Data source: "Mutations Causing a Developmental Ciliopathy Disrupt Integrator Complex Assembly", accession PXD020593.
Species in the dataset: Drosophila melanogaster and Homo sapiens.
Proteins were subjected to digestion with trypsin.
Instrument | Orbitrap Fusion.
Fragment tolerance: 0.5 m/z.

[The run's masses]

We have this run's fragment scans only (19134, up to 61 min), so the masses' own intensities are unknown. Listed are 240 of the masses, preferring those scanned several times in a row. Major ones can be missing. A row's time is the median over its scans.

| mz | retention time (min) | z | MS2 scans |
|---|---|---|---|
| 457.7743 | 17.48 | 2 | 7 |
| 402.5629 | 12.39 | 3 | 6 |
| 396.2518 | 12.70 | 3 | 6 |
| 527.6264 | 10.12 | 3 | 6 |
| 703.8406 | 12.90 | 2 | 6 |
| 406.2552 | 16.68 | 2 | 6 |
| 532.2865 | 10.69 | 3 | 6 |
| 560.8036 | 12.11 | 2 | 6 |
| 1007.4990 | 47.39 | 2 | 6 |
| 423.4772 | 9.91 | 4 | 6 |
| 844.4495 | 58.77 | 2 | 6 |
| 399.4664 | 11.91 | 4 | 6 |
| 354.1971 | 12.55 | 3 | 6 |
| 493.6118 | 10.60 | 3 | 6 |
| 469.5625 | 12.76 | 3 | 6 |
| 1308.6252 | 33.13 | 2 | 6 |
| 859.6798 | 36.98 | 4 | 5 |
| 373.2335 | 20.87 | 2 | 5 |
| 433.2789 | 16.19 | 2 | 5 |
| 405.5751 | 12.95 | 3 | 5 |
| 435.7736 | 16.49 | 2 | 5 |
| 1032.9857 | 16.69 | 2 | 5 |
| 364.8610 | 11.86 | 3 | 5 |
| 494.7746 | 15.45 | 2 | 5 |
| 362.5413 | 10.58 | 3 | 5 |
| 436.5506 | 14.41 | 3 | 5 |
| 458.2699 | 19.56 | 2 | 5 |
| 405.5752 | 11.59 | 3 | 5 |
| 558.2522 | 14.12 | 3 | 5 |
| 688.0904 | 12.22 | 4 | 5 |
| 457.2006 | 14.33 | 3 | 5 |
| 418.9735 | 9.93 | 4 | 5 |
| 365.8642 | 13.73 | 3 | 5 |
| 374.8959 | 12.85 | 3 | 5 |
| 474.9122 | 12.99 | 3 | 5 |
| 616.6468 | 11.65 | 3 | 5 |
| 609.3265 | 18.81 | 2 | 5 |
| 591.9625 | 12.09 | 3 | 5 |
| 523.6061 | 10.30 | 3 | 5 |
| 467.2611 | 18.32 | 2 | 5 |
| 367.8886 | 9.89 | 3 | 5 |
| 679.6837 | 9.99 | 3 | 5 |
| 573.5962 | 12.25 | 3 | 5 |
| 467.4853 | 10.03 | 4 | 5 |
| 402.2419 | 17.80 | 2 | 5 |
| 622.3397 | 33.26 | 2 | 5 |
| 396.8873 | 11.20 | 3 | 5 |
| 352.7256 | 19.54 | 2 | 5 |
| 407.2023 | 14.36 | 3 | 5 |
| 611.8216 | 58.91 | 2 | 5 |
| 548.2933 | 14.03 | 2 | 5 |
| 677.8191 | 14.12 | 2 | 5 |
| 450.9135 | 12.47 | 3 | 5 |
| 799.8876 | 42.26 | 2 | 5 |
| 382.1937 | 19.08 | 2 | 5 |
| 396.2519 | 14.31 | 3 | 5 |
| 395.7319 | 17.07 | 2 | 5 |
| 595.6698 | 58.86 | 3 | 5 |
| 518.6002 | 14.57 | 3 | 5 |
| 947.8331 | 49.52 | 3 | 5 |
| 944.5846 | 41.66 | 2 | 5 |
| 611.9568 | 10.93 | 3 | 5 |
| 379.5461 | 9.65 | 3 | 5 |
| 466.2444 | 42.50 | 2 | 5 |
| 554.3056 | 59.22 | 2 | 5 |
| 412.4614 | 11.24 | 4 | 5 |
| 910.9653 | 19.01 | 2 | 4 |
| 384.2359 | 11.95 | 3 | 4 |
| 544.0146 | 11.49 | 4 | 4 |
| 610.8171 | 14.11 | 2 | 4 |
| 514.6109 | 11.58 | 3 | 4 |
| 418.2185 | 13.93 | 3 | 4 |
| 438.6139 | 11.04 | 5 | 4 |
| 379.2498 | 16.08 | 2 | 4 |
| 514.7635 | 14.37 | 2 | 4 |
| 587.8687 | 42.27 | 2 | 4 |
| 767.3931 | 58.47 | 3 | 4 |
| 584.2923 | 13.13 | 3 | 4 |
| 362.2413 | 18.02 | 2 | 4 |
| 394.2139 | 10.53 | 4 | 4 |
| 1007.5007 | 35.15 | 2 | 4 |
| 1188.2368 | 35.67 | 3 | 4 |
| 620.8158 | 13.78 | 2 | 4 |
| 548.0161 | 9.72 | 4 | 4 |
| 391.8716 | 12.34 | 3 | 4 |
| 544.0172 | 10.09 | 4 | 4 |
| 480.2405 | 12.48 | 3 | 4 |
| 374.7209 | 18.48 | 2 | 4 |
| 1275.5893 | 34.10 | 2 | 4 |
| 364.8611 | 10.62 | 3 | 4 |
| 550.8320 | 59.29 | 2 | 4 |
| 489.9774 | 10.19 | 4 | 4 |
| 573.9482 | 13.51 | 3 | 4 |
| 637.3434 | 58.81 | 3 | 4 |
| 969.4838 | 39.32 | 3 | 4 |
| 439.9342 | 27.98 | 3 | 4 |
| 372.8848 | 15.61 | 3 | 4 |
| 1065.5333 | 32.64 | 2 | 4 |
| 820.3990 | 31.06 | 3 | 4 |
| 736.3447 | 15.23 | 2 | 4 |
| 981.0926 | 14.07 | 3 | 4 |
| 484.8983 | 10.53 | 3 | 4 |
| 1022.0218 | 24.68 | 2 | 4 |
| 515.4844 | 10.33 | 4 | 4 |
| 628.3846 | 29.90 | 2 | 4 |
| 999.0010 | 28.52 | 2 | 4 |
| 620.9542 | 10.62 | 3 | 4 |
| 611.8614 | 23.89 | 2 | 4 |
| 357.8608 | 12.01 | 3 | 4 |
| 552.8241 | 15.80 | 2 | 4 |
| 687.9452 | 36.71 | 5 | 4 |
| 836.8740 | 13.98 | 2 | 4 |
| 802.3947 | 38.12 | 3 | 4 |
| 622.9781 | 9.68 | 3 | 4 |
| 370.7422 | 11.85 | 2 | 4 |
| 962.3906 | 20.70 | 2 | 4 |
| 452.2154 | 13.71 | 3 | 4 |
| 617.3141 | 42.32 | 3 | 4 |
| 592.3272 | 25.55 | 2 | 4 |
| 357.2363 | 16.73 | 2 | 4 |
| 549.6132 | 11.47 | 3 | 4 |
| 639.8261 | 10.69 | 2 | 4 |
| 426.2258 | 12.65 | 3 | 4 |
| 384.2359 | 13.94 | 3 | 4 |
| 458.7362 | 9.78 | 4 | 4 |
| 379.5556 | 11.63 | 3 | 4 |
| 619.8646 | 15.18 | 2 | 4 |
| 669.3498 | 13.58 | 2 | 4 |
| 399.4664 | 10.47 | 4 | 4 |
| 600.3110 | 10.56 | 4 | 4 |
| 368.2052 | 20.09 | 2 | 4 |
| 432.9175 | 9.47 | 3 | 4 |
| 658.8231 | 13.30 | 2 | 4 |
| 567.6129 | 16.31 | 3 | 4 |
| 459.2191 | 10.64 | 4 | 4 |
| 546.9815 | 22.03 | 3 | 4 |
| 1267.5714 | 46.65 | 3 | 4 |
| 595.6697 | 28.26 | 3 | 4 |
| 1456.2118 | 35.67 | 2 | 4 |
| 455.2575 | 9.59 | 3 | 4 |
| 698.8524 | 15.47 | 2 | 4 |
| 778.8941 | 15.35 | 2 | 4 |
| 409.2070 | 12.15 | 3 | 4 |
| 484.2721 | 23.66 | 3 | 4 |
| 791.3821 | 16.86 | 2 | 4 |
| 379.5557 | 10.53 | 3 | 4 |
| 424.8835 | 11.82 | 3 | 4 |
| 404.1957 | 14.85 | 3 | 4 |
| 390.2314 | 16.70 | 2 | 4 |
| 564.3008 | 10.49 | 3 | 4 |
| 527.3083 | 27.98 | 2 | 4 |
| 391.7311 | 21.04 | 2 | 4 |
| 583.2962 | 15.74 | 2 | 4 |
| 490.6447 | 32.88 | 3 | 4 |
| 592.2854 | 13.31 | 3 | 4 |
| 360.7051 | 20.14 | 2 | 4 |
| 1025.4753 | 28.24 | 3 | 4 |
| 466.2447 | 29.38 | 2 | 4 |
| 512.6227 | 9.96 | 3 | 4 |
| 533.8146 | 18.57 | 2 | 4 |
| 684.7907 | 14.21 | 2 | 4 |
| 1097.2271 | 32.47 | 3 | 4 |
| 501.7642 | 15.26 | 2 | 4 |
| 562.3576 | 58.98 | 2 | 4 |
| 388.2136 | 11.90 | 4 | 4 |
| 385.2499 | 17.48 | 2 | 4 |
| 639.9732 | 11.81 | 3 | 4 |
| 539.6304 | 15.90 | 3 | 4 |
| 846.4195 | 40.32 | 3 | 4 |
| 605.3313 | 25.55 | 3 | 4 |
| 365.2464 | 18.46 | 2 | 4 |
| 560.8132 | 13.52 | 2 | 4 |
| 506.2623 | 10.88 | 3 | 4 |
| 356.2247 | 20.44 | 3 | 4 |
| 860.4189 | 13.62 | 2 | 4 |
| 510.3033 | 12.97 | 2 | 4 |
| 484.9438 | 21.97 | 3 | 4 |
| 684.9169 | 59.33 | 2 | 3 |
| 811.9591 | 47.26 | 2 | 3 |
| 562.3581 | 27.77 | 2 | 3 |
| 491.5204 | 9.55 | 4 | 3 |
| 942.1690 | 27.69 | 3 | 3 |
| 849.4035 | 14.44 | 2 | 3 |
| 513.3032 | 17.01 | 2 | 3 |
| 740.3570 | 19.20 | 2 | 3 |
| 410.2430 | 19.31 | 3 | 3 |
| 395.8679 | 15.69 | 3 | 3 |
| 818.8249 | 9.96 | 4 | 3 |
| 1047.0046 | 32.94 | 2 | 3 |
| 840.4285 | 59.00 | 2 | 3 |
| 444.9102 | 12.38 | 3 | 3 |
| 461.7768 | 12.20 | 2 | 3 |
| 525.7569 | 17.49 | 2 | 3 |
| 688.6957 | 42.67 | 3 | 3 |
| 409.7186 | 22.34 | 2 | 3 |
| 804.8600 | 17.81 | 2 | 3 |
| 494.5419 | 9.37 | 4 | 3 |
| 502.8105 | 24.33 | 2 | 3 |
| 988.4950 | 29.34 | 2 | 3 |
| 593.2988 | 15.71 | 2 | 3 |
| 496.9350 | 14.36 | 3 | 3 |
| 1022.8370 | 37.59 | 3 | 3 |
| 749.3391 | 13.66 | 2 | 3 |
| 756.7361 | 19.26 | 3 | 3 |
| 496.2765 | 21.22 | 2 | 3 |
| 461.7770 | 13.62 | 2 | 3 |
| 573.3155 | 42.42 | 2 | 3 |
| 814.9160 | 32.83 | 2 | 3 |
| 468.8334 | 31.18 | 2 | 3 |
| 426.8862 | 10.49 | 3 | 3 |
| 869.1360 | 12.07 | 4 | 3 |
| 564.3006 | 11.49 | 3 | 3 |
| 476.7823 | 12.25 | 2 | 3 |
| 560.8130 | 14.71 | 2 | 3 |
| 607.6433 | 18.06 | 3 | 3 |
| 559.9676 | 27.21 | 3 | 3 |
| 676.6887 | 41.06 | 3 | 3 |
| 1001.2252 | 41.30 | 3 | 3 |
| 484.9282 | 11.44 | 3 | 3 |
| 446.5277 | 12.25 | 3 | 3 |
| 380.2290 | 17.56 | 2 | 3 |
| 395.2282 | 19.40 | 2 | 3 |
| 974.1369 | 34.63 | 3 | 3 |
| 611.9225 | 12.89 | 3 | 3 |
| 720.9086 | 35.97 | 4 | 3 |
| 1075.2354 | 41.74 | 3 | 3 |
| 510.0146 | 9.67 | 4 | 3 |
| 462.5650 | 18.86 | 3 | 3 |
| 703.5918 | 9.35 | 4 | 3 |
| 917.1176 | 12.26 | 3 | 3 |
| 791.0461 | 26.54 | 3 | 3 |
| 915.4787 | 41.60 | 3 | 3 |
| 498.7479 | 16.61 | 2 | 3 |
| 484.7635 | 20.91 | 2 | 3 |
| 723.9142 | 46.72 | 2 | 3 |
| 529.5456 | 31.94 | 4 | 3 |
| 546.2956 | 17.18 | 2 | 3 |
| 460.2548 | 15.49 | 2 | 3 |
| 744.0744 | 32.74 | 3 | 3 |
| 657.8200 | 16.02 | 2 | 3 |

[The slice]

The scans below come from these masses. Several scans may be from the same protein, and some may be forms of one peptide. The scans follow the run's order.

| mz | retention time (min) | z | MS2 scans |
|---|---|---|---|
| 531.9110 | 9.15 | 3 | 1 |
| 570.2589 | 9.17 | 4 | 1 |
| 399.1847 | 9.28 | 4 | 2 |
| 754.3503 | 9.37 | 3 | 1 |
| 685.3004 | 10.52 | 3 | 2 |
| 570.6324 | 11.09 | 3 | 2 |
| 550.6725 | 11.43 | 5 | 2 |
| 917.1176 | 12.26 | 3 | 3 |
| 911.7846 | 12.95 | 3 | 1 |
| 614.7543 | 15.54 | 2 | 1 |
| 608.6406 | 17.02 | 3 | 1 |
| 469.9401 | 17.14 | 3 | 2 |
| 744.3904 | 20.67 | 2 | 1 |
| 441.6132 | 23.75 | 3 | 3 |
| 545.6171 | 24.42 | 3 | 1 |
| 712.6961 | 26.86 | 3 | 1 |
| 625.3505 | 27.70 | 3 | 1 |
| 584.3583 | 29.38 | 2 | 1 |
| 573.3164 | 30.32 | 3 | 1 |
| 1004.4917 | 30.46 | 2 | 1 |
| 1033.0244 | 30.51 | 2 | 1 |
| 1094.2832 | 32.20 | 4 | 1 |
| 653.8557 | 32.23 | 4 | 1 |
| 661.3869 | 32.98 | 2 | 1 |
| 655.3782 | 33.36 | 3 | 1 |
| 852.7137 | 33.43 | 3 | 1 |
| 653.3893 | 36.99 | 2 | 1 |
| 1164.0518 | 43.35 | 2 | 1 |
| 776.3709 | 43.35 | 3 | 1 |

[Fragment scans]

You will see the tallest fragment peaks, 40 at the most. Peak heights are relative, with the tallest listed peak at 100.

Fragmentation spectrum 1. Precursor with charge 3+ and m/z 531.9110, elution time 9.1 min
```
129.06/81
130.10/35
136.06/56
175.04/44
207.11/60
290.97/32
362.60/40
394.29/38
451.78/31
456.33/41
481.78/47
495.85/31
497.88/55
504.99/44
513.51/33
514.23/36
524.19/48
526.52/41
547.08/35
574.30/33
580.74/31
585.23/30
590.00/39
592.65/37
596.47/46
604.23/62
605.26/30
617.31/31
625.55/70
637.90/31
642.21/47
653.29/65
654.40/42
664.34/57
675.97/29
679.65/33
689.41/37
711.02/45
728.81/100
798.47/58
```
Candidate: HEEREDGHGMIQR
Match confidence: 0.99
Runners-up: none
Protein: Heat shock protein 27 (Hsp27, P02518)
Ion assignments: 175.04 (y1) | 495.85 (b8++) | 524.19 (b9++) | 547.08 (y4) | 590.00 (b10++) | 604.23 (y5) | 605.26 (y5 M+1) | 664.34 (y11++) | 728.81 (y12++) | 798.47 (y7)

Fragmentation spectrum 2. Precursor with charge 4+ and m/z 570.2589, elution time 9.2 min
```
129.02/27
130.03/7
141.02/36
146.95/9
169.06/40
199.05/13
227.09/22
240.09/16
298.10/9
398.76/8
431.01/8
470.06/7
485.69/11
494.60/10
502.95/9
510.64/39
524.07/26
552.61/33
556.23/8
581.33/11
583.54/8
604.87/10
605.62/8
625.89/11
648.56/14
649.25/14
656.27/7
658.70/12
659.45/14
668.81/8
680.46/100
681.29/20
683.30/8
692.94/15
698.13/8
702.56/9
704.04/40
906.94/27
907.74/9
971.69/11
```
Candidate: APAPEAGDGKAEN[Deamidated]GSGEKM[Oxidation]ETSK
Match confidence: 0.70
Runners-up: none
Protein: Heat shock protein 27 (Hsp27, P02518), if the peptide is right
Ion assignments: 129.02 (y1-H2O) | 141.02 (a2) | 146.95 (y1) | 169.06 (b2) | 240.09 (b3) | 524.07 (y15+++) | 581.33 (y17+++) | 680.46 (y20+++) | 692.94 (y13++) | 704.04 (y21+++) | 906.94 (y18++) | 971.69 (y19++)

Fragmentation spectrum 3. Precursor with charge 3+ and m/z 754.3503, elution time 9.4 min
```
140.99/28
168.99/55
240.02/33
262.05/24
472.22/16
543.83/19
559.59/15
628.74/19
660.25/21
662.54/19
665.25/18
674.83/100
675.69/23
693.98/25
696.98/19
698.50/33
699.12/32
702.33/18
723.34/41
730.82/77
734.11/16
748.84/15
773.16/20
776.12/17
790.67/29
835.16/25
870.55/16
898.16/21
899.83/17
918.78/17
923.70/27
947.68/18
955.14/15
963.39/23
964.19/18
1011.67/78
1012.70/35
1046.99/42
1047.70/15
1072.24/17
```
Candidate: APAPEAGDGKAENGSGEKMETSK
Match confidence: 0.90
Runners-up: none
Protein: Heat shock protein 27 (Hsp27, P02518)
Ion assignments: 140.99 (a2) | 168.99 (b2) | 240.02 (b3) | 674.83 (y20+++) | 698.50 (y21+++) | 723.34 (y6) | 730.82 (y22+++) | 898.16 (y18++) | 899.83 (b19++) | 963.39 (y19++) | 1011.67 (y20++) | 1046.99 (y21++)

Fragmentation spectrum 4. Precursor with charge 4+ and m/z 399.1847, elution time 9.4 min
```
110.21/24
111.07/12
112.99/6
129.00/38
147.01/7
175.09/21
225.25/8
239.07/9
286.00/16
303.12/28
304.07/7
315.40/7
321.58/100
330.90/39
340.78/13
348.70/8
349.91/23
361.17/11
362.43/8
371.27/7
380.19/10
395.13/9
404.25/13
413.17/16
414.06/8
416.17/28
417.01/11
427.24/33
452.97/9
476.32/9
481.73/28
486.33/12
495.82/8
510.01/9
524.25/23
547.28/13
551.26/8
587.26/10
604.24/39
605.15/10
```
The same neutral mass as scan 1, in a different charge state and at about the same time. The peaks in common include scan 1's b8++, y1, y4 and y5.
Candidate: HEEREDGHGMIQR
Match confidence: 0.99
Runners-up: none
Protein: Heat shock protein 27 (Hsp27, P02518)
Ion assignments: 175.09 (y1) | 239.07 (a2) | 303.12 (y2) | 330.90 (b8+++) | 371.27 (y6++) | 416.17 (y3) | 417.01 (y3 M+1) | 427.24 (b7++) | 495.82 (b8++) | 524.25 (b9++ or a4) | 547.28 (y4) | 587.26 (y5-NH3) | 604.24 (y5) | 605.15 (y5 M+1)

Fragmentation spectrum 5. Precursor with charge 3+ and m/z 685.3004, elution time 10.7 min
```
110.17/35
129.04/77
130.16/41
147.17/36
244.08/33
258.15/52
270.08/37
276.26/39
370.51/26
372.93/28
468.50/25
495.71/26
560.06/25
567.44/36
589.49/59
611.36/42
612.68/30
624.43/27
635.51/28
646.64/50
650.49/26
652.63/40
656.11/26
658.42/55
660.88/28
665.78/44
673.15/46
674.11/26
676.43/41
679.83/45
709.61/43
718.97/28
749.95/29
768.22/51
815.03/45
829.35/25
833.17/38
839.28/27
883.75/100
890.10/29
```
Candidate: STVHGIMHENDAQDQDEK
Match confidence: 0.90
Runners-up: none
Protein: Guanine nucleotide-binding protein-like 3 homolog (Ns1, Q8MT06)
Ion assignments: 110.17 (Imm-H) | 147.17 (y1) | 276.26 (y2) | 611.36 (b11++) | 646.64 (b12++) | 650.49 (y17-H2O+++) | 768.22 (b14++) | 883.75 (y15++) | 890.10 (b16++)

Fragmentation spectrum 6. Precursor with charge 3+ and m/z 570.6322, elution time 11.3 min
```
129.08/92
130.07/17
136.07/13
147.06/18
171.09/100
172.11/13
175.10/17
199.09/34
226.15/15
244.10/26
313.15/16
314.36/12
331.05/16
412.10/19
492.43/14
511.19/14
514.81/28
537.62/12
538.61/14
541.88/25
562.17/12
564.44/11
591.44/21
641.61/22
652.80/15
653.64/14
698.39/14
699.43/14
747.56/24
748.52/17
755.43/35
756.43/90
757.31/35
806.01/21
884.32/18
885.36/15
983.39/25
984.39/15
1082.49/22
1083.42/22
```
Candidate: VVDNTVVVEGKHEER
Match confidence: 0.99
Runners-up: none
Protein: Heat shock protein 27 (Hsp27, P02518)
Ion assignments: 171.09 (a2) | 175.10 (y1) | 199.09 (b2) | 492.43 (y8++) | 511.19 (b5-H2O) | 537.62 (y14+++) | 541.88 (y9++) | 591.44 (y10++) | 641.61 (y11++) | 698.39 (y5) | 755.43 (y6) | 756.43 (y13++) | 806.01 (y14++) | 884.32 (y7) | 983.39 (y8) | 984.39 (y8 M+1) | 1082.49 (y9)

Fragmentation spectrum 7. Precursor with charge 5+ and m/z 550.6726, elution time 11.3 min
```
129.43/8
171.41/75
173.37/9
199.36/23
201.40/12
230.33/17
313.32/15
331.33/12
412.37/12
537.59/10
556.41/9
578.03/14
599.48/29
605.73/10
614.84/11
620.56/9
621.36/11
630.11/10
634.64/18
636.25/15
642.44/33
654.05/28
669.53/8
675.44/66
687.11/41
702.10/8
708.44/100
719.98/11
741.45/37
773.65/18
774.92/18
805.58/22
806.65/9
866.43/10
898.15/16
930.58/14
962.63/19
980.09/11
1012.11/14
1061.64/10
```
Candidate: VVDNTVVVEGKHEEREDGHGM[Oxidation]IQR
Match confidence: 0.90
Runners-up: none
Protein: Heat shock protein 27 (Hsp27, P02518)
Ion assignments: 537.59 (y13+++) | 620.56 (y5) | 642.44 (y16+++) | 675.44 (y17+++) | 708.44 (y18+++) | 741.45 (y19+++) | 774.92 (y20+++) | 805.58 (y13++) | 898.15 (y15++) | 962.63 (y16++) | 1012.11 (y17++) | 1061.64 (y18++)

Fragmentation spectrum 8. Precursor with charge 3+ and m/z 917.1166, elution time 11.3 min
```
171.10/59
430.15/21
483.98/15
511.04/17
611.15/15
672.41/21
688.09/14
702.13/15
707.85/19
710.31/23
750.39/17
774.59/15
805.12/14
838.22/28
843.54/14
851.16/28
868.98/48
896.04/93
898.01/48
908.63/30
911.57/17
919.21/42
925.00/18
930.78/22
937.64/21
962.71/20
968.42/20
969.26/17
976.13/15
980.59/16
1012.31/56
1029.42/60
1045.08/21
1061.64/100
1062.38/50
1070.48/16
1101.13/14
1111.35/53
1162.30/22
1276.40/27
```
Same neutral mass as scan 7, in a different charge state and at about the same time. Recurring here: scan 7's y15++, y16++, y17++ and y18++.
Candidate: VVDNTVVVEGKHEEREDGHGM[Oxidation]IQR
Match confidence: 0.90
Runners-up: none
Protein: Heat shock protein 27 (Hsp27, P02518)
Ion assignments: 171.10 (a2) | 672.41 (y11++) | 710.31 (b7-NH3) | 851.16 (y22+++) | 898.01 (y15++) | 937.64 (b9-H2O) | 962.71 (y16++) | 968.42 (b17++) | 1012.31 (y17++) | 1061.64 (y18++) | 1111.35 (y19++) | 1276.40 (y22++)

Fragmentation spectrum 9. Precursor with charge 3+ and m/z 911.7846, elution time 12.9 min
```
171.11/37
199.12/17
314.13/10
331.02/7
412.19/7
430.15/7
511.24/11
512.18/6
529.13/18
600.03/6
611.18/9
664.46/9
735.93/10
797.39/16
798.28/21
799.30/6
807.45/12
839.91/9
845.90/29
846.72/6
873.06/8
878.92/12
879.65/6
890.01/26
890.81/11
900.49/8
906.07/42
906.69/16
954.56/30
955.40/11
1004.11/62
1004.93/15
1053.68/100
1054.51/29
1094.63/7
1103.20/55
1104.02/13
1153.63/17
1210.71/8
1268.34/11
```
Relative to scan 7, this peptide measures about 15.99 Da lighter. Moved by the same mass, divided by the ion's charge: that scan's y13++ to 797.39, y15++ to 890.01, y16++ to 954.56, y17++ to 1004.11, y18++ to 1053.68.
Candidate: VVDNTVVVEGKHEEREDGHGMIQR
Match confidence: 0.99
Runners-up: none
Protein: Heat shock protein 27 (Hsp27, P02518)
Ion assignments: 171.11 (a2) | 199.12 (b2) | 314.13 (b3) | 511.24 (b5-H2O) | 529.13 (b5) | 600.03 (y10++) | 611.18 (b6-NH3) | 664.46 (y11++) | 735.93 (y19+++) | 797.39 (y13++) | 798.28 (y7) | 799.30 (y7 M+1) | 807.45 (y21+++) | 845.90 (y22+++) | 878.92 (y23+++) | 890.01 (y15++) | 906.07 (p-H2O+++) | 954.56 (y16++) | 1004.11 (y17++) | 1053.68 (y18++) | 1103.20 (y19++) | 1153.63 (y20++) | 1210.71 (y21++) | 1268.34 (y22++)

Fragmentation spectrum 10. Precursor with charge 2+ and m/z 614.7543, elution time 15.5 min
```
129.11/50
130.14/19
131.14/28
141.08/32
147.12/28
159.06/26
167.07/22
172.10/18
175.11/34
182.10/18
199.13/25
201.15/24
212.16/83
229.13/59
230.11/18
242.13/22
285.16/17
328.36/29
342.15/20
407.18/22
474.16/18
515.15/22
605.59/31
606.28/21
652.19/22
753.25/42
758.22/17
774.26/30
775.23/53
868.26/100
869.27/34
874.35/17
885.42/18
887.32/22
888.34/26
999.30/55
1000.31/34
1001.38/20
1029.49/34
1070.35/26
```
Candidate: GTAMDTNMMEK
Match confidence: 0.99
Runners-up: none
Protein: Eukaryotic translation initiation factor 3 subunit G-1 (eIF3g1, Q9W4X7)
Ion assignments: 129.11 (y1-H2O) | 131.14 (a2) | 141.08 (b2-H2O) | 147.12 (y1) | 159.06 (b2) | 407.18 (y3) | 605.59 (p-H2O++) | 652.19 (y5) | 753.25 (y6) | 868.26 (y7) | 869.27 (y7 M+1) | 999.30 (y8) | 1000.31 (y8 M+1) | 1070.35 (y9)

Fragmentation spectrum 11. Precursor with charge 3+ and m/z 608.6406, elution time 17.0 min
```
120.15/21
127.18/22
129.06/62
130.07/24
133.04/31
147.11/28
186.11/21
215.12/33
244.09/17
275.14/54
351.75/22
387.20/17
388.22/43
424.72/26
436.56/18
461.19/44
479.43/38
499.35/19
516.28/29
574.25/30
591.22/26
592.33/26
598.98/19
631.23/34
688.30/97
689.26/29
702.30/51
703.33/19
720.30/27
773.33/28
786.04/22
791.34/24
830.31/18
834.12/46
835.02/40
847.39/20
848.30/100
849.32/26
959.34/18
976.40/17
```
Candidate: unassigned

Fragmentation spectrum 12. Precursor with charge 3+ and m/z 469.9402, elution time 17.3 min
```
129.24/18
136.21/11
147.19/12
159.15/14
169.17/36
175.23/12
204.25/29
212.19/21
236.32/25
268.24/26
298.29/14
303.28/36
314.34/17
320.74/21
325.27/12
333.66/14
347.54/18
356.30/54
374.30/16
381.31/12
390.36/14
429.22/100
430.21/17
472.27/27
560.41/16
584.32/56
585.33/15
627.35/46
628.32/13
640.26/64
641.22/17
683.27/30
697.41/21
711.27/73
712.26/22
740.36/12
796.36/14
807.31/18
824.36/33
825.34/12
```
Candidate: RASGGPNALLPAVGK
Match confidence: 0.99
Runners-up: none
Protein: Heat shock protein 27 (Hsp27, P02518)
Ion assignments: 147.19 (y1) | 236.32 (y5++) | 303.28 (y3) | 320.74 (b7++) | 356.30 (b8++) | 374.30 (y4) | 429.22 (b5) | 430.21 (b5 M+1) | 584.32 (y6) | 585.33 (y6 M+1) | 640.26 (b7) | 641.22 (b7 M+1) | 697.41 (y7) | 711.27 (b8) | 712.26 (b8 M+1) | 824.36 (b9) | 825.34 (b9 M+1)

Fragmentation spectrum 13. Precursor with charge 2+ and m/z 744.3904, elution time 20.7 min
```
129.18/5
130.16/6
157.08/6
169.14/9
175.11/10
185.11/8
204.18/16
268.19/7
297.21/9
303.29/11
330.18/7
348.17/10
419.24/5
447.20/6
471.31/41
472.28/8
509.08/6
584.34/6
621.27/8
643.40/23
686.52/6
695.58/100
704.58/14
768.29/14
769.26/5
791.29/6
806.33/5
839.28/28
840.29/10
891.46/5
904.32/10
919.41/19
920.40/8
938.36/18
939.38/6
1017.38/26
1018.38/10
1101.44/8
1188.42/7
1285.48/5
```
Compared with scan 12, this peptide measures about 79.97 Da heavier. Shared peaks include that scan's y3 and y6. Shifted by that mass: scan 12's b5 to 509.08, b8 to 791.29, b9 to 904.32.
Candidate: RAS[Phospho]GGPNALLPAVGK
Match confidence: 0.95
Runners-up: none
Protein: Heat shock protein 27 (Hsp27, P02518)
Ion assignments: 130.16 (y1-NH3) | 204.18 (y2) | 297.21 (b3-H3PO4) | 303.29 (y3) | 471.31 (y5) | 472.28 (y5 M+1) | 509.08 (b5) | 584.34 (y6) | 695.58 (p-H3PO4++) | 768.29 (y8) | 769.26 (y8 M+1) | 791.29 (b8) | 806.33 (b9-H3PO4) | 904.32 (b9) | 919.41 (b10-H3PO4) | 920.40 (b10-H3PO4 M+1) | 1017.38 (b10) | 1018.38 (b10 M+1)

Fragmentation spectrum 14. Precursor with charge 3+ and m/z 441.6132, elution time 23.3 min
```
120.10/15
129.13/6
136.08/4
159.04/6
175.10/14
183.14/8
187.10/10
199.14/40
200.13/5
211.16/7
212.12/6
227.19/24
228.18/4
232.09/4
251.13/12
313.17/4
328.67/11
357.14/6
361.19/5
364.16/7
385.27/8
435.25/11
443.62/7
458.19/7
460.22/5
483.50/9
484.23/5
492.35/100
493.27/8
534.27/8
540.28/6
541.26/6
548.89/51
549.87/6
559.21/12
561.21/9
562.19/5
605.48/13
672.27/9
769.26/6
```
Candidate: LLLPNTLGLGRR
Match confidence: 0.99
Runners-up: none
Protein: Heat shock protein 27 (Hsp27, P02518)
Ion assignments: 175.10 (y1) | 199.14 (a2) | 227.19 (b2) | 251.13 (y4++) | 313.17 (y2-H2O) | 328.67 (y9+++) | 483.50 (y9-H2O++ or y4-H2O) | 492.35 (y9++) | 534.27 (b5-NH3) | 548.89 (y10++) | 605.48 (y11++)

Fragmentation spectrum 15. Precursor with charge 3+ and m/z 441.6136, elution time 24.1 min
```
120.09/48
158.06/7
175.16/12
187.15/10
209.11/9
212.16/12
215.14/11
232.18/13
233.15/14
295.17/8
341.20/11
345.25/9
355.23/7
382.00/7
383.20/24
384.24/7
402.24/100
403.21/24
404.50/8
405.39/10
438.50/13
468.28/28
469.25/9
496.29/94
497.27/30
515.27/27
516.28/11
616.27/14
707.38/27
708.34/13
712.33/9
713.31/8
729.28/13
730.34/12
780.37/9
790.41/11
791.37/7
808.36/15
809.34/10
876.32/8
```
Candidate: RLLLPNTLGLGR
Match confidence: 0.99
Runners-up: none
Protein: Heat shock protein 27 (Hsp27, P02518)
Ion assignments: 158.06 (y1-NH3) | 175.16 (y1) | 215.14 (y2-NH3) | 232.18 (y2) | 345.25 (y3) | 355.23 (a3) | 383.20 (b3) | 402.24 (y4) | 403.21 (y4 M+1) | 404.50 (b7++) | 468.28 (a4) | 496.29 (b4) | 497.27 (b4 M+1) | 515.27 (y5) | 516.28 (y5 M+1) | 616.27 (y6) | 707.38 (b6) | 708.34 (b6 M+1) | 712.33 (y7-H2O) | 790.41 (b7-H2O) | 808.36 (b7) | 809.34 (b7 M+1)

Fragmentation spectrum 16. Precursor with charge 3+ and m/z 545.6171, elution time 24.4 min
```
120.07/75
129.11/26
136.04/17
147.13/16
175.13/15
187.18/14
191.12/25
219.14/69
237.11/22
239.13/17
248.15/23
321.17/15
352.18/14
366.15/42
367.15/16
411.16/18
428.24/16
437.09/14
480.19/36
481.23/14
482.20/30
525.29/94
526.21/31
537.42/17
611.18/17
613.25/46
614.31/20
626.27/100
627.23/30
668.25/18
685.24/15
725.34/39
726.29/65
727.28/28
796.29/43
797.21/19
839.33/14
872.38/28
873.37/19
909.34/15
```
Candidate: THLQMGQILMAYTK
Match confidence: 0.99
Runners-up: none
Protein: MAU2 chromatid cohesion factor homolog (Mau2, Q9VFC0)
Ion assignments: 120.07 (b2++) | 129.11 (y1-H2O) | 136.04 (Imm-Y) | 147.13 (y1) | 239.13 (b2) | 248.15 (y2) | 352.18 (b3) | 411.16 (y3) | 480.19 (b4) | 481.23 (b4 M+1) | 482.20 (y4) | 611.18 (b5) | 613.25 (y5) | 614.31 (y5 M+1) | 668.25 (b6) | 685.24 (b12-H2O++) | 726.29 (y6) | 727.28 (y6 M+1) | 796.29 (b7) | 797.21 (b7 M+1) | 839.33 (y7) | 909.34 (b8)

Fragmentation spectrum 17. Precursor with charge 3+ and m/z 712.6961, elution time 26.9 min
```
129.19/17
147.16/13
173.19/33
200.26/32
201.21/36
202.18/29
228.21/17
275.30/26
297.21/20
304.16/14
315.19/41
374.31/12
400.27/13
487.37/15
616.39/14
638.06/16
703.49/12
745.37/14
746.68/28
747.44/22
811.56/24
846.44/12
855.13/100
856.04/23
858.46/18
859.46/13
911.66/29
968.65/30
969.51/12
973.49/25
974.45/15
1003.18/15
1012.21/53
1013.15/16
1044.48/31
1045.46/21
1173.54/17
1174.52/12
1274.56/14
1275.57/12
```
Candidate: ISNLSESMTEADLEELVKK
Match confidence: 0.99
Runners-up: none
Protein: Eukaryotic translation initiation factor 3 subunit G-1 (eIF3g1, Q9W4X7)
Ion assignments: 129.19 (y1-H2O or y2-H2O++) | 147.16 (y1) | 173.19 (a2) | 201.21 (b2) | 275.30 (y2) | 297.21 (b3-H2O) | 315.19 (b3) | 374.31 (y3) | 400.27 (a4) | 487.37 (y4) | 616.39 (y5) | 638.06 (y11++) | 703.49 (y12++) | 745.37 (y6) | 746.68 (y13++) | 811.56 (y14++) | 855.13 (y15++) | 858.46 (y7) | 859.46 (y7 M+1) | 911.66 (y16++) | 968.65 (y17++) | 973.49 (y8) | 974.45 (y8 M+1) | 1003.18 (y18-H2O++) | 1012.21 (y18++) | 1044.48 (y9) | 1045.46 (y9 M+1) | 1173.54 (y10) | 1174.52 (y10 M+1) | 1274.56 (y11) | 1275.57 (y11 M+1)

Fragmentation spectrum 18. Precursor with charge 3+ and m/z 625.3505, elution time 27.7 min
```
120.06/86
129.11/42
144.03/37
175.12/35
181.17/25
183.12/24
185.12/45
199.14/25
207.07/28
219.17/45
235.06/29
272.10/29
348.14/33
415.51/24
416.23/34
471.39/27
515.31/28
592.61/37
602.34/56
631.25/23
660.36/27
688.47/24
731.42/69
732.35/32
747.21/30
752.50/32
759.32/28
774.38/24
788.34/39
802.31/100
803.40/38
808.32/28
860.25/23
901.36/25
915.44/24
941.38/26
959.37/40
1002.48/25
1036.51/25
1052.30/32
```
Candidate: VGDVKDPFTIAESVLKR
Match confidence: 0.99
Runners-up: none
Protein: Guanine nucleotide-binding protein-like 3 homolog (Ns1, Q8MT06)
Ion assignments: 120.06 (Imm-F) | 129.11 (a2) | 175.12 (y1) | 272.10 (b3) | 416.23 (y3) | 471.39 (b9-H2O++) | 515.31 (y4) | 592.61 (y16+++) | 602.34 (y5) | 631.25 (y11++) | 688.47 (y12++) | 731.42 (y6) | 732.35 (y6 M+1) | 752.50 (y13++) | 802.31 (y7 or y14++) | 915.44 (y8) | 941.38 (b9-H2O) | 959.37 (b9)

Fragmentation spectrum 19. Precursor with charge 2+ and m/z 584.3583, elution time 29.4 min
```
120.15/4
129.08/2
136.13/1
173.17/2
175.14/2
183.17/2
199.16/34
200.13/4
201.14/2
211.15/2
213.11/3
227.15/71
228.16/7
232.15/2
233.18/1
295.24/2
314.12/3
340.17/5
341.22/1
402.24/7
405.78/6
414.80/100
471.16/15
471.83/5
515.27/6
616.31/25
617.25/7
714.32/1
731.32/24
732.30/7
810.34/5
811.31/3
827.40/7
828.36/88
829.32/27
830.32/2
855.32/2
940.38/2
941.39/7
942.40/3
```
Relative to scan 14, the neutral mass is about 155.12 Da lighter. Shared peaks include that scan's b2 and y1. Moved by the same mass, divided by the ion's charge: that scan's y9++ to 414.80 (y8++ here), y10++ to 471.16 (y9++ here).
Candidate: LLLPN[Deamidated]TLGLGR
Match confidence: 0.98
Runners-up: none
Protein: Heat shock protein 27 (Hsp27, P02518)
Ion assignments: 175.14 (y1) | 199.16 (a2) | 227.15 (b2) | 232.15 (y2) | 340.17 (b3) | 402.24 (y4) | 405.78 (y8-H2O++) | 414.80 (y8++) | 471.16 (y9++) | 515.27 (y5) | 616.31 (y6) | 617.25 (y6 M+1) | 731.32 (y7) | 732.30 (y7 M+1) | 810.34 (y8-H2O) | 828.36 (y8) | 829.32 (y8 M+1) | 941.39 (y9) | 942.40 (y9 M+1)

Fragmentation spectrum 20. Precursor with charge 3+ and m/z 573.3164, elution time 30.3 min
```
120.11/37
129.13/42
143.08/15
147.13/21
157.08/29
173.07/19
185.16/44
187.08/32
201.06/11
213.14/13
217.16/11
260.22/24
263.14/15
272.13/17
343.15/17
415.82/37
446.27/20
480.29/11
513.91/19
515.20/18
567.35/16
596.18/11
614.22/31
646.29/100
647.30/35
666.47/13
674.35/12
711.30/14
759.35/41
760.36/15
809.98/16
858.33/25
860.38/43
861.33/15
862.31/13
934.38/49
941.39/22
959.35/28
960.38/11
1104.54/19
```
Against scan 18, this peptide measures about 156.10 Da lighter. The peaks in common include that scan's b3 and b9. Moved by the same mass, divided by the ion's charge: that scan's y3 to 260.22 (y2 here), y5 to 446.27 (y4 here), y8 to 759.35 (y7 here), y13++ to 674.35 (y12++ here).
Candidate: VGDVKDPFTIAESVLK
Match confidence: 0.99
Runners-up: none
Protein: Guanine nucleotide-binding protein-like 3 homolog (Ns1, Q8MT06)
Ion assignments: 120.11 (Imm-F) | 129.13 (a2 or y1-H2O) | 147.13 (y1) | 157.08 (b2) | 260.22 (y2) | 272.13 (b3) | 343.15 (a4) | 446.27 (y4) | 480.29 (b9++) | 567.35 (p-H2O+++) | 596.18 (b6-H2O) | 614.22 (b6) | 646.29 (y6) | 647.30 (y6 M+1) | 674.35 (y12++) | 711.30 (b7) | 759.35 (y7) | 760.36 (y7 M+1) | 809.98 (y15++) | 858.33 (b8) | 860.38 (y8) | 861.33 (y8 M+1) | 941.39 (b9-H2O) | 959.35 (b9) | 960.38 (b9 M+1) | 1104.54 (y10)

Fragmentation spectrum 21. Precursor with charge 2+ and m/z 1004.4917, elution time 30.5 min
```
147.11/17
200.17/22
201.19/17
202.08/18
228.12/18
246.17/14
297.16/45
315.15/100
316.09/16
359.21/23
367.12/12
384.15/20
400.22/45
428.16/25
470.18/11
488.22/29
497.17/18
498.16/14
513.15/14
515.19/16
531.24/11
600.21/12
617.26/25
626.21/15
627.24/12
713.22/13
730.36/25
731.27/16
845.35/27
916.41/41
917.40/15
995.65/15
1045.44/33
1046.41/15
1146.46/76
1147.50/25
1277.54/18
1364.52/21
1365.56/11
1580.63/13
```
Compared with scan 17, the neutral mass is about 128.10 Da lighter. Shared peaks include scan 17's b3 and y1. Shifted by that mass: that scan's y3 to 246.17 (y2 here), y4 to 359.21 (y3 here), y5 to 488.22 (y4 here), y6 to 617.26 (y5 here), y7 to 730.36 (y6 here).
Candidate: ISNLSESMTEADLEELVK
Match confidence: 0.99
Runners-up: none
Protein: Eukaryotic translation initiation factor 3 subunit G-1 (eIF3g1, Q9W4X7)
Ion assignments: 147.11 (y1) | 228.12 (y2-H2O) | 246.17 (y2) | 297.16 (b3-H2O) | 315.15 (b3) | 359.21 (y3) | 400.22 (a4) | 428.16 (b4) | 470.18 (y4-H2O) | 488.22 (y4) | 497.17 (b5-H2O) | 515.19 (b5) | 600.21 (y5-NH3) | 617.26 (y5) | 626.21 (b6-H2O) | 713.22 (b7-H2O) | 730.36 (y6) | 731.27 (b7) | 845.35 (y7) | 916.41 (y8) | 917.40 (y8 M+1) | 995.65 (p-H2O++) | 1045.44 (y9) | 1046.41 (y9 M+1) | 1146.46 (y10) | 1147.50 (y10 M+1) | 1277.54 (y11) | 1364.52 (y12) | 1365.56 (y12 M+1) | 1580.63 (y14)

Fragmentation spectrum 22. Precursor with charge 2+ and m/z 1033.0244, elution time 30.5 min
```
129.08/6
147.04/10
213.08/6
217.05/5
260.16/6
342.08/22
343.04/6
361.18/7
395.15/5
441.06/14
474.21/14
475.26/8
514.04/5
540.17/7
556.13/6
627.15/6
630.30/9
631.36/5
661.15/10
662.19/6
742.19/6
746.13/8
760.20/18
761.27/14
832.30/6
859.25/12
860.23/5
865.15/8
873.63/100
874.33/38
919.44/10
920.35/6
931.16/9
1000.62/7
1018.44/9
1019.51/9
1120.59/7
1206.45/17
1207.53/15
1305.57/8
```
Candidate: GFDPN[Deamidated]EVVSTVSSDGVLTLK
Match confidence: 0.95
Runners-up: none
Protein: Heat shock protein 27 (Hsp27, P02518)
Ion assignments: 129.08 (y1-H2O) | 147.04 (y1) | 260.16 (y2) | 361.18 (y3) | 474.21 (y4) | 514.04 (b5-H2O) | 630.30 (y6) | 661.15 (b6) | 662.19 (b6 M+1) | 742.19 (b7-H2O) | 760.20 (b7) | 832.30 (y8) | 859.25 (b8) | 860.23 (b8 M+1) | 873.63 (y17++) | 919.44 (y9) | 920.35 (y9 M+1) | 931.16 (y18++) | 1018.44 (y10) | 1206.45 (y12) | 1207.53 (y12 M+1) | 1305.57 (y13)

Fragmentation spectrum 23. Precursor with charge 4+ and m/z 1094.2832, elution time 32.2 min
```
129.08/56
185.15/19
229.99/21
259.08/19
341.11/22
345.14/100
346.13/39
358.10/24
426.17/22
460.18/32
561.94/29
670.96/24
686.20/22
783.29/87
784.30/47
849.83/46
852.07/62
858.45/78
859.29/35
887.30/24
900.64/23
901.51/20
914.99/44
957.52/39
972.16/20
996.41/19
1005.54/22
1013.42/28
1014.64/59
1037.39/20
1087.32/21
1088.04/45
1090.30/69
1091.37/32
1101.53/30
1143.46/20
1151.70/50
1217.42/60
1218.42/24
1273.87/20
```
Candidate: NDKPGPNSQTTMVSEEIIMQFLNSKEDEKANDPLLDPTK
Match confidence: 0.90
Runners-up: none
Protein: Eukaryotic translation initiation factor 3 subunit G-1 (eIF3g1, Q9W4X7)
Ion assignments: 129.08 (y1-H2O) | 229.99 (b2) | 341.11 (b3-NH3) | 345.14 (y3) | 358.10 (b3) | 460.18 (y4) | 561.94 (b11-H2O++) | 670.96 (y12++) | 686.20 (y6) | 783.29 (y7) | 784.30 (y7 M+1) | 858.45 (b16++) | 887.30 (y23+++) | 900.64 (y16++) | 914.99 (b17++) | 957.52 (y17++) | 1037.39 (b19++) | 1088.04 (y19++) | 1151.70 (y20++) | 1217.42 (y21++) | 1273.87 (y22++)

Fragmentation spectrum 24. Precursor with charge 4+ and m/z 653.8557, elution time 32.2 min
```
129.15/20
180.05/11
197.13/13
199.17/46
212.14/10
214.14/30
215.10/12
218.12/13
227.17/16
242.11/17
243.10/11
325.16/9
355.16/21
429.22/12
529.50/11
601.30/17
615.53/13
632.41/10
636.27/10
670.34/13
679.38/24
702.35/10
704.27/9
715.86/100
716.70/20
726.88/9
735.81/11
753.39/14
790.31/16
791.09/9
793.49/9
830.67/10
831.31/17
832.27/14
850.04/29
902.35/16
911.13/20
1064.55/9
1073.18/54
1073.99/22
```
Candidate: LIQIPNIC[Carbamidomethyl]PFKDDILKEVEEAK
Match confidence: 0.90
Runners-up: none
Protein: Guanine nucleotide-binding protein-like 3 homolog (Ns1, Q8MT06)
Ion assignments: 129.15 (y1-H2O) | 199.17 (a2) | 218.12 (y2) | 227.17 (b2) | 355.16 (b3) | 679.38 (b6) | 704.27 (y6) | 715.86 (y18+++) | 753.39 (y19+++) | 831.31 (y14++) | 911.13 (y15++) | 1073.18 (y18++)

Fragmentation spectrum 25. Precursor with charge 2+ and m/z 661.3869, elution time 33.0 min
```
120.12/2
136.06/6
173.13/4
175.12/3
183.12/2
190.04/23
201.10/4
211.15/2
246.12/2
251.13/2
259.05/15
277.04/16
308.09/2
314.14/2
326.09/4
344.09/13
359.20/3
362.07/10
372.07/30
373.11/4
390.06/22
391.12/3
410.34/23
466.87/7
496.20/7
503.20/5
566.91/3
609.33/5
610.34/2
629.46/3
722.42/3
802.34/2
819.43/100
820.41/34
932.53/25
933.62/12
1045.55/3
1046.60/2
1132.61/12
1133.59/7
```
Candidate: [Acetyl]-M[Oxidation]SIIPLLHLAR
Match confidence: 0.99
Runners-up: none
Protein: Heat shock protein 27 (Hsp27, P02518)
Ion assignments: 175.12 (y1) | 190.04 (b1) | 246.12 (y2) | 259.05 (b2-H2O) | 277.04 (b2) | 359.20 (y3) | 362.07 (a3) | 372.07 (b3-H2O) | 390.06 (b3) | 391.12 (b3 M+1) | 410.34 (y7++) | 466.87 (y8++) | 496.20 (y4) | 503.20 (b4) | 566.91 (y10++) | 609.33 (y5) | 610.34 (y5 M+1) | 722.42 (y6) | 819.43 (y7) | 820.41 (y7 M+1) | 932.53 (y8) | 933.62 (y8 M+1) | 1045.55 (y9) | 1046.60 (y9 M+1) | 1132.61 (y10) | 1133.59 (y10 M+1)

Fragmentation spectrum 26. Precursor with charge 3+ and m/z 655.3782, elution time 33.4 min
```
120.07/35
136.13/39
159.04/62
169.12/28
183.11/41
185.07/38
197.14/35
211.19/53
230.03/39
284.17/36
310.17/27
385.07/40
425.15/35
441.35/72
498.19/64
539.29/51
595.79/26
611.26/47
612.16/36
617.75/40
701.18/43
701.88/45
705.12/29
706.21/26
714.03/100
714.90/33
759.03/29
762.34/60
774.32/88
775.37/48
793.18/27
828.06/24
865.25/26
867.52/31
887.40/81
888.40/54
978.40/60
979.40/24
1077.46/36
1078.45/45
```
Candidate: LPVIDPATGNVLYILTHK
Match confidence: 0.60
Runners-up: LPVIDPISGNALYILTHK (prob. 0.40)
More than one peptide fits the precursor and some of the fragments.
Protein: LD22662p (SNF4Agamma, Q9VDD2), if the peptide is right
Ion assignments (first sequence): 136.13 (Imm-Y) | 183.11 (a2) | 284.17 (y2) | 310.17 (b3) | 385.07 (y3) | 498.19 (y4) | 539.29 (b11++) | 595.79 (b12++) | 611.26 (y5) | 617.75 (y17+++) | 705.12 (y13-H2O++ or y13-NH3++) | 714.03 (y13++) | 774.32 (y6) | 775.37 (y6 M+1) | 828.06 (y15++) | 887.40 (y7) | 888.40 (y7 M+1) | 978.40 (b10) | 979.40 (b10 M+1) | 1077.46 (b11)

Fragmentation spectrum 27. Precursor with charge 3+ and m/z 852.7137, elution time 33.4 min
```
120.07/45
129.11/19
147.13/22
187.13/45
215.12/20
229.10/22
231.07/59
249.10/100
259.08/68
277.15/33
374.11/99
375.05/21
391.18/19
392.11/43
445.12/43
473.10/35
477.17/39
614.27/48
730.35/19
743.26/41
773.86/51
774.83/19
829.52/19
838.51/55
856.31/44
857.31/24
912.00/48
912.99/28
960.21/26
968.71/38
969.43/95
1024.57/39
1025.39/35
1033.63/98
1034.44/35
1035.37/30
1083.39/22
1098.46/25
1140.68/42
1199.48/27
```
Candidate: EFDVENFESMETEILEHC[Carbamidomethyl]AVK
Match confidence: 0.99
Runners-up: none
Protein: Guanine nucleotide-binding protein-like 3 homolog (Ns1, Q8MT06)
Ion assignments: 120.07 (Imm-F) | 129.11 (y1-H2O) | 147.13 (y1) | 229.10 (y2-NH3) | 249.10 (a2) | 259.08 (b2-H2O) | 277.15 (b2) | 374.11 (b3-H2O) | 375.05 (b3-H2O M+1) | 392.11 (b3) | 473.10 (b4-H2O) | 477.17 (y4) | 614.27 (y5) | 730.35 (y12++) | 743.26 (y6) | 773.86 (y13++) | 829.52 (y14-H2O++) | 838.51 (y14++) | 856.31 (y7) | 857.31 (y7 M+1) | 912.00 (y15++) | 960.21 (y16-H2O++ or y16-NH3++) | 968.71 (y16++) | 969.43 (y8) | 1033.63 (y17++) | 1083.39 (y18++) | 1098.46 (y9) | 1140.68 (y19++) | 1199.48 (y10)

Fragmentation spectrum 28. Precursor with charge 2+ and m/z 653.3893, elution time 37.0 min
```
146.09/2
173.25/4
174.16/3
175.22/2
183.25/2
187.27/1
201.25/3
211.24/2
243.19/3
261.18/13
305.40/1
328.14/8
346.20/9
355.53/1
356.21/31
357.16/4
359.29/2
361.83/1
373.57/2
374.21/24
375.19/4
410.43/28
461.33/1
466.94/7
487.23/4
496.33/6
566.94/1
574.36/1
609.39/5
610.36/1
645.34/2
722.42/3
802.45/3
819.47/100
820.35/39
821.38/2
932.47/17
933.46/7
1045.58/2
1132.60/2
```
Compared with scan 25, the neutral mass is about 16.00 Da lighter. Recurring here: that scan's y5, y6, y7, y7++, y8, y8++, y9 and y10. Moved by the same mass: scan 25's b2 to 261.18, b3 to 374.21, b4 to 487.23.
Candidate: [Acetyl]-MSIIPLLHLAR
Match confidence: 0.99
Runners-up: none
Protein: Heat shock protein 27 (Hsp27, P02518)
Ion assignments: 146.09 (a1) | 243.19 (b2-H2O) | 261.18 (b2) | 346.20 (a3) | 356.21 (b3-H2O) | 359.29 (y3) | 374.21 (b3) | 375.19 (b3 M+1) | 410.43 (y7++) | 466.94 (y8++) | 487.23 (b4) | 496.33 (y4) | 609.39 (y5) | 610.36 (y5 M+1) | 722.42 (y6) | 802.45 (y7-NH3) | 819.47 (y7) | 820.35 (y7 M+1) | 932.47 (y8) | 933.46 (y8 M+1) | 1045.58 (y9) | 1132.60 (y10)

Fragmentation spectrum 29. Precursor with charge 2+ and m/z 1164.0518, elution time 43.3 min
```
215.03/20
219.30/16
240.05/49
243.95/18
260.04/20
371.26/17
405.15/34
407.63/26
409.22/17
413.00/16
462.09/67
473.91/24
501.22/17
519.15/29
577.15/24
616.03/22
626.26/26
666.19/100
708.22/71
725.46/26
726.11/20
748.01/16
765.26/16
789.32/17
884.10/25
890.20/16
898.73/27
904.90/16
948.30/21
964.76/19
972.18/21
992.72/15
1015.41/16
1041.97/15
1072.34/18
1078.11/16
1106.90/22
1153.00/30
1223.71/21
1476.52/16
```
Candidate: [Acetyl]-SQFNFVSDLQNALIMDGETR
Match confidence: 0.90
Runners-up: none
Protein: Cell division cycle protein 20 homolog (fzy, Q6NR32)
Ion assignments: 240.05 (b2-H2O) | 405.15 (y3 or b3) | 462.09 (y4) | 501.22 (b4-H2O) | 519.15 (b4) | 577.15 (y5) | 666.19 (b5) | 708.22 (y6) | 765.26 (b6) | 904.90 (y16++)

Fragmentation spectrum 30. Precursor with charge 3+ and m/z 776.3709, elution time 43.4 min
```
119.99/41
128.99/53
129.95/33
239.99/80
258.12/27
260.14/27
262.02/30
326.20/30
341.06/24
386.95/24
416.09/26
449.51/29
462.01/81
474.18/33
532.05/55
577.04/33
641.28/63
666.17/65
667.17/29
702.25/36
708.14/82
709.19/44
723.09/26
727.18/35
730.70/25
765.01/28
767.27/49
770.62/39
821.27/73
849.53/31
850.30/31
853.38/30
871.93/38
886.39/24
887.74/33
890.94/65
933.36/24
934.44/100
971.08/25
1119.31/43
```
Same neutral mass as scan 29, at another charge and at about the same time. Shared peaks include scan 29's b5, b6, y4, y5 and y6.
Candidate: [Acetyl]-SQFNFVSDLQNALIMDGETR
Match confidence: 0.99
Runners-up: none
Protein: Cell division cycle protein 20 homolog (fzy, Q6NR32)
Ion assignments: 119.99 (Imm-F) | 239.99 (b2-H2O) | 258.12 (b2 or y2-H2O) | 260.14 (b4++) | 386.95 (b3-H2O or y3-H2O) | 462.01 (y4) | 577.04 (y5) | 666.17 (b5) | 667.17 (b5 M+1) | 708.14 (y6) | 709.19 (y6 M+1) | 765.01 (b6) | 770.62 (p-H2O+++) | 821.27 (y7) | 933.36 (b16++) | 934.44 (y8) | 1119.31 (y10)

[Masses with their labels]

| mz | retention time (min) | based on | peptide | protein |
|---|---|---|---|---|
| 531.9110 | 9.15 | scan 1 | HEEREDGHGMIQR | Hsp27 |
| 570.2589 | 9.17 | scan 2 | APAPEAGDGKAEN[Deamidated]GSGEKM[Oxidation]ETSK (uncertain) | Hsp27, if the peptide is right |
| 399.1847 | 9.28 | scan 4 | HEEREDGHGMIQR | Hsp27 |
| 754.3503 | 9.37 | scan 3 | APAPEAGDGKAENGSGEKMETSK | Hsp27 |
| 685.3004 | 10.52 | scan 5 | STVHGIMHENDAQDQDEK | Ns1 |
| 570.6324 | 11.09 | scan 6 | VVDNTVVVEGKHEER | Hsp27 |
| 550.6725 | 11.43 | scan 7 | VVDNTVVVEGKHEEREDGHGM[Oxidation]IQR | Hsp27 |
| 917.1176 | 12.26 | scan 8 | VVDNTVVVEGKHEEREDGHGM[Oxidation]IQR | Hsp27 |
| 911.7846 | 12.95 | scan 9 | VVDNTVVVEGKHEEREDGHGMIQR | Hsp27 |
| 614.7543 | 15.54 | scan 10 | GTAMDTNMMEK | eIF3g1 |
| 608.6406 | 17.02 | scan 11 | unassigned | - |
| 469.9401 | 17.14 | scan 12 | RASGGPNALLPAVGK | Hsp27 |
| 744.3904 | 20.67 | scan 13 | RAS[Phospho]GGPNALLPAVGK | Hsp27 |
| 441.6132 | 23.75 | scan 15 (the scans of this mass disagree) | RLLLPNTLGLGR | Hsp27 |
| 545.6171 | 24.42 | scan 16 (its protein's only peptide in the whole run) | THLQMGQILMAYTK | Mau2 (rests on one peptide) |
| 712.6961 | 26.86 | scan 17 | ISNLSESMTEADLEELVKK | eIF3g1 |
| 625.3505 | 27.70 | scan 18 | VGDVKDPFTIAESVLKR | Ns1 |
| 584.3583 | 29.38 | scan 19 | LLLPN[Deamidated]TLGLGR | Hsp27 |
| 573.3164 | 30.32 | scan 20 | VGDVKDPFTIAESVLK | Ns1 |
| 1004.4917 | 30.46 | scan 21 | ISNLSESMTEADLEELVK | eIF3g1 |
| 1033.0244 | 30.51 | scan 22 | GFDPN[Deamidated]EVVSTVSSDGVLTLK | Hsp27 |
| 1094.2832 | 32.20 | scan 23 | NDKPGPNSQTTMVSEEIIMQFLNSKEDEKANDPLLDPTK | eIF3g1 |
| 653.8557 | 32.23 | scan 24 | LIQIPNIC[Carbamidomethyl]PFKDDILKEVEEAK | Ns1 |
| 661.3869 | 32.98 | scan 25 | [Acetyl]-M[Oxidation]SIIPLLHLAR | Hsp27 |
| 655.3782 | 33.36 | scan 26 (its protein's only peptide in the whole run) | LPVIDPATGNVLYILTHK (uncertain) | SNF4Agamma, if the peptide is right (rests on one peptide) |
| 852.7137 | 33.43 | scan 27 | EFDVENFESMETEILEHC[Carbamidomethyl]AVK | Ns1 |
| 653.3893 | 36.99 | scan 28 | [Acetyl]-MSIIPLLHLAR | Hsp27 |
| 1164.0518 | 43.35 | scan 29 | [Acetyl]-SQFNFVSDLQNALIMDGETR | fzy |
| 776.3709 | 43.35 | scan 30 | [Acetyl]-SQFNFVSDLQNALIMDGETR | fzy |

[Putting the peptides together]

- Scans 1, 3, 4, 6, 7, 8, 9, 12, 13, 14, 15, 19, 22, 25 and 28: 10 peptides of Heat shock protein 27 (Hsp27, P02518). These scans cover residues 1-11, 43-55, 73-87, 108-131, 142-161 and 191-213 of its 213 residues. Scan 2 may belong here too.
- Scans 5, 18, 20, 24 and 27: 5 peptides of Guanine nucleotide-binding protein-like 3 homolog (Ns1, Q8MT06). These scans cover residues 50-71, 108-125, 341-357 and 441-461 of its 581 residues.
- Scans 10, 17, 21 and 23: 4 peptides of Eukaryotic translation initiation factor 3 subunit G-1 (eIF3g1, Q9W4X7). These scans cover residues 79-117, 138-148 and 192-210 of its 269 residues.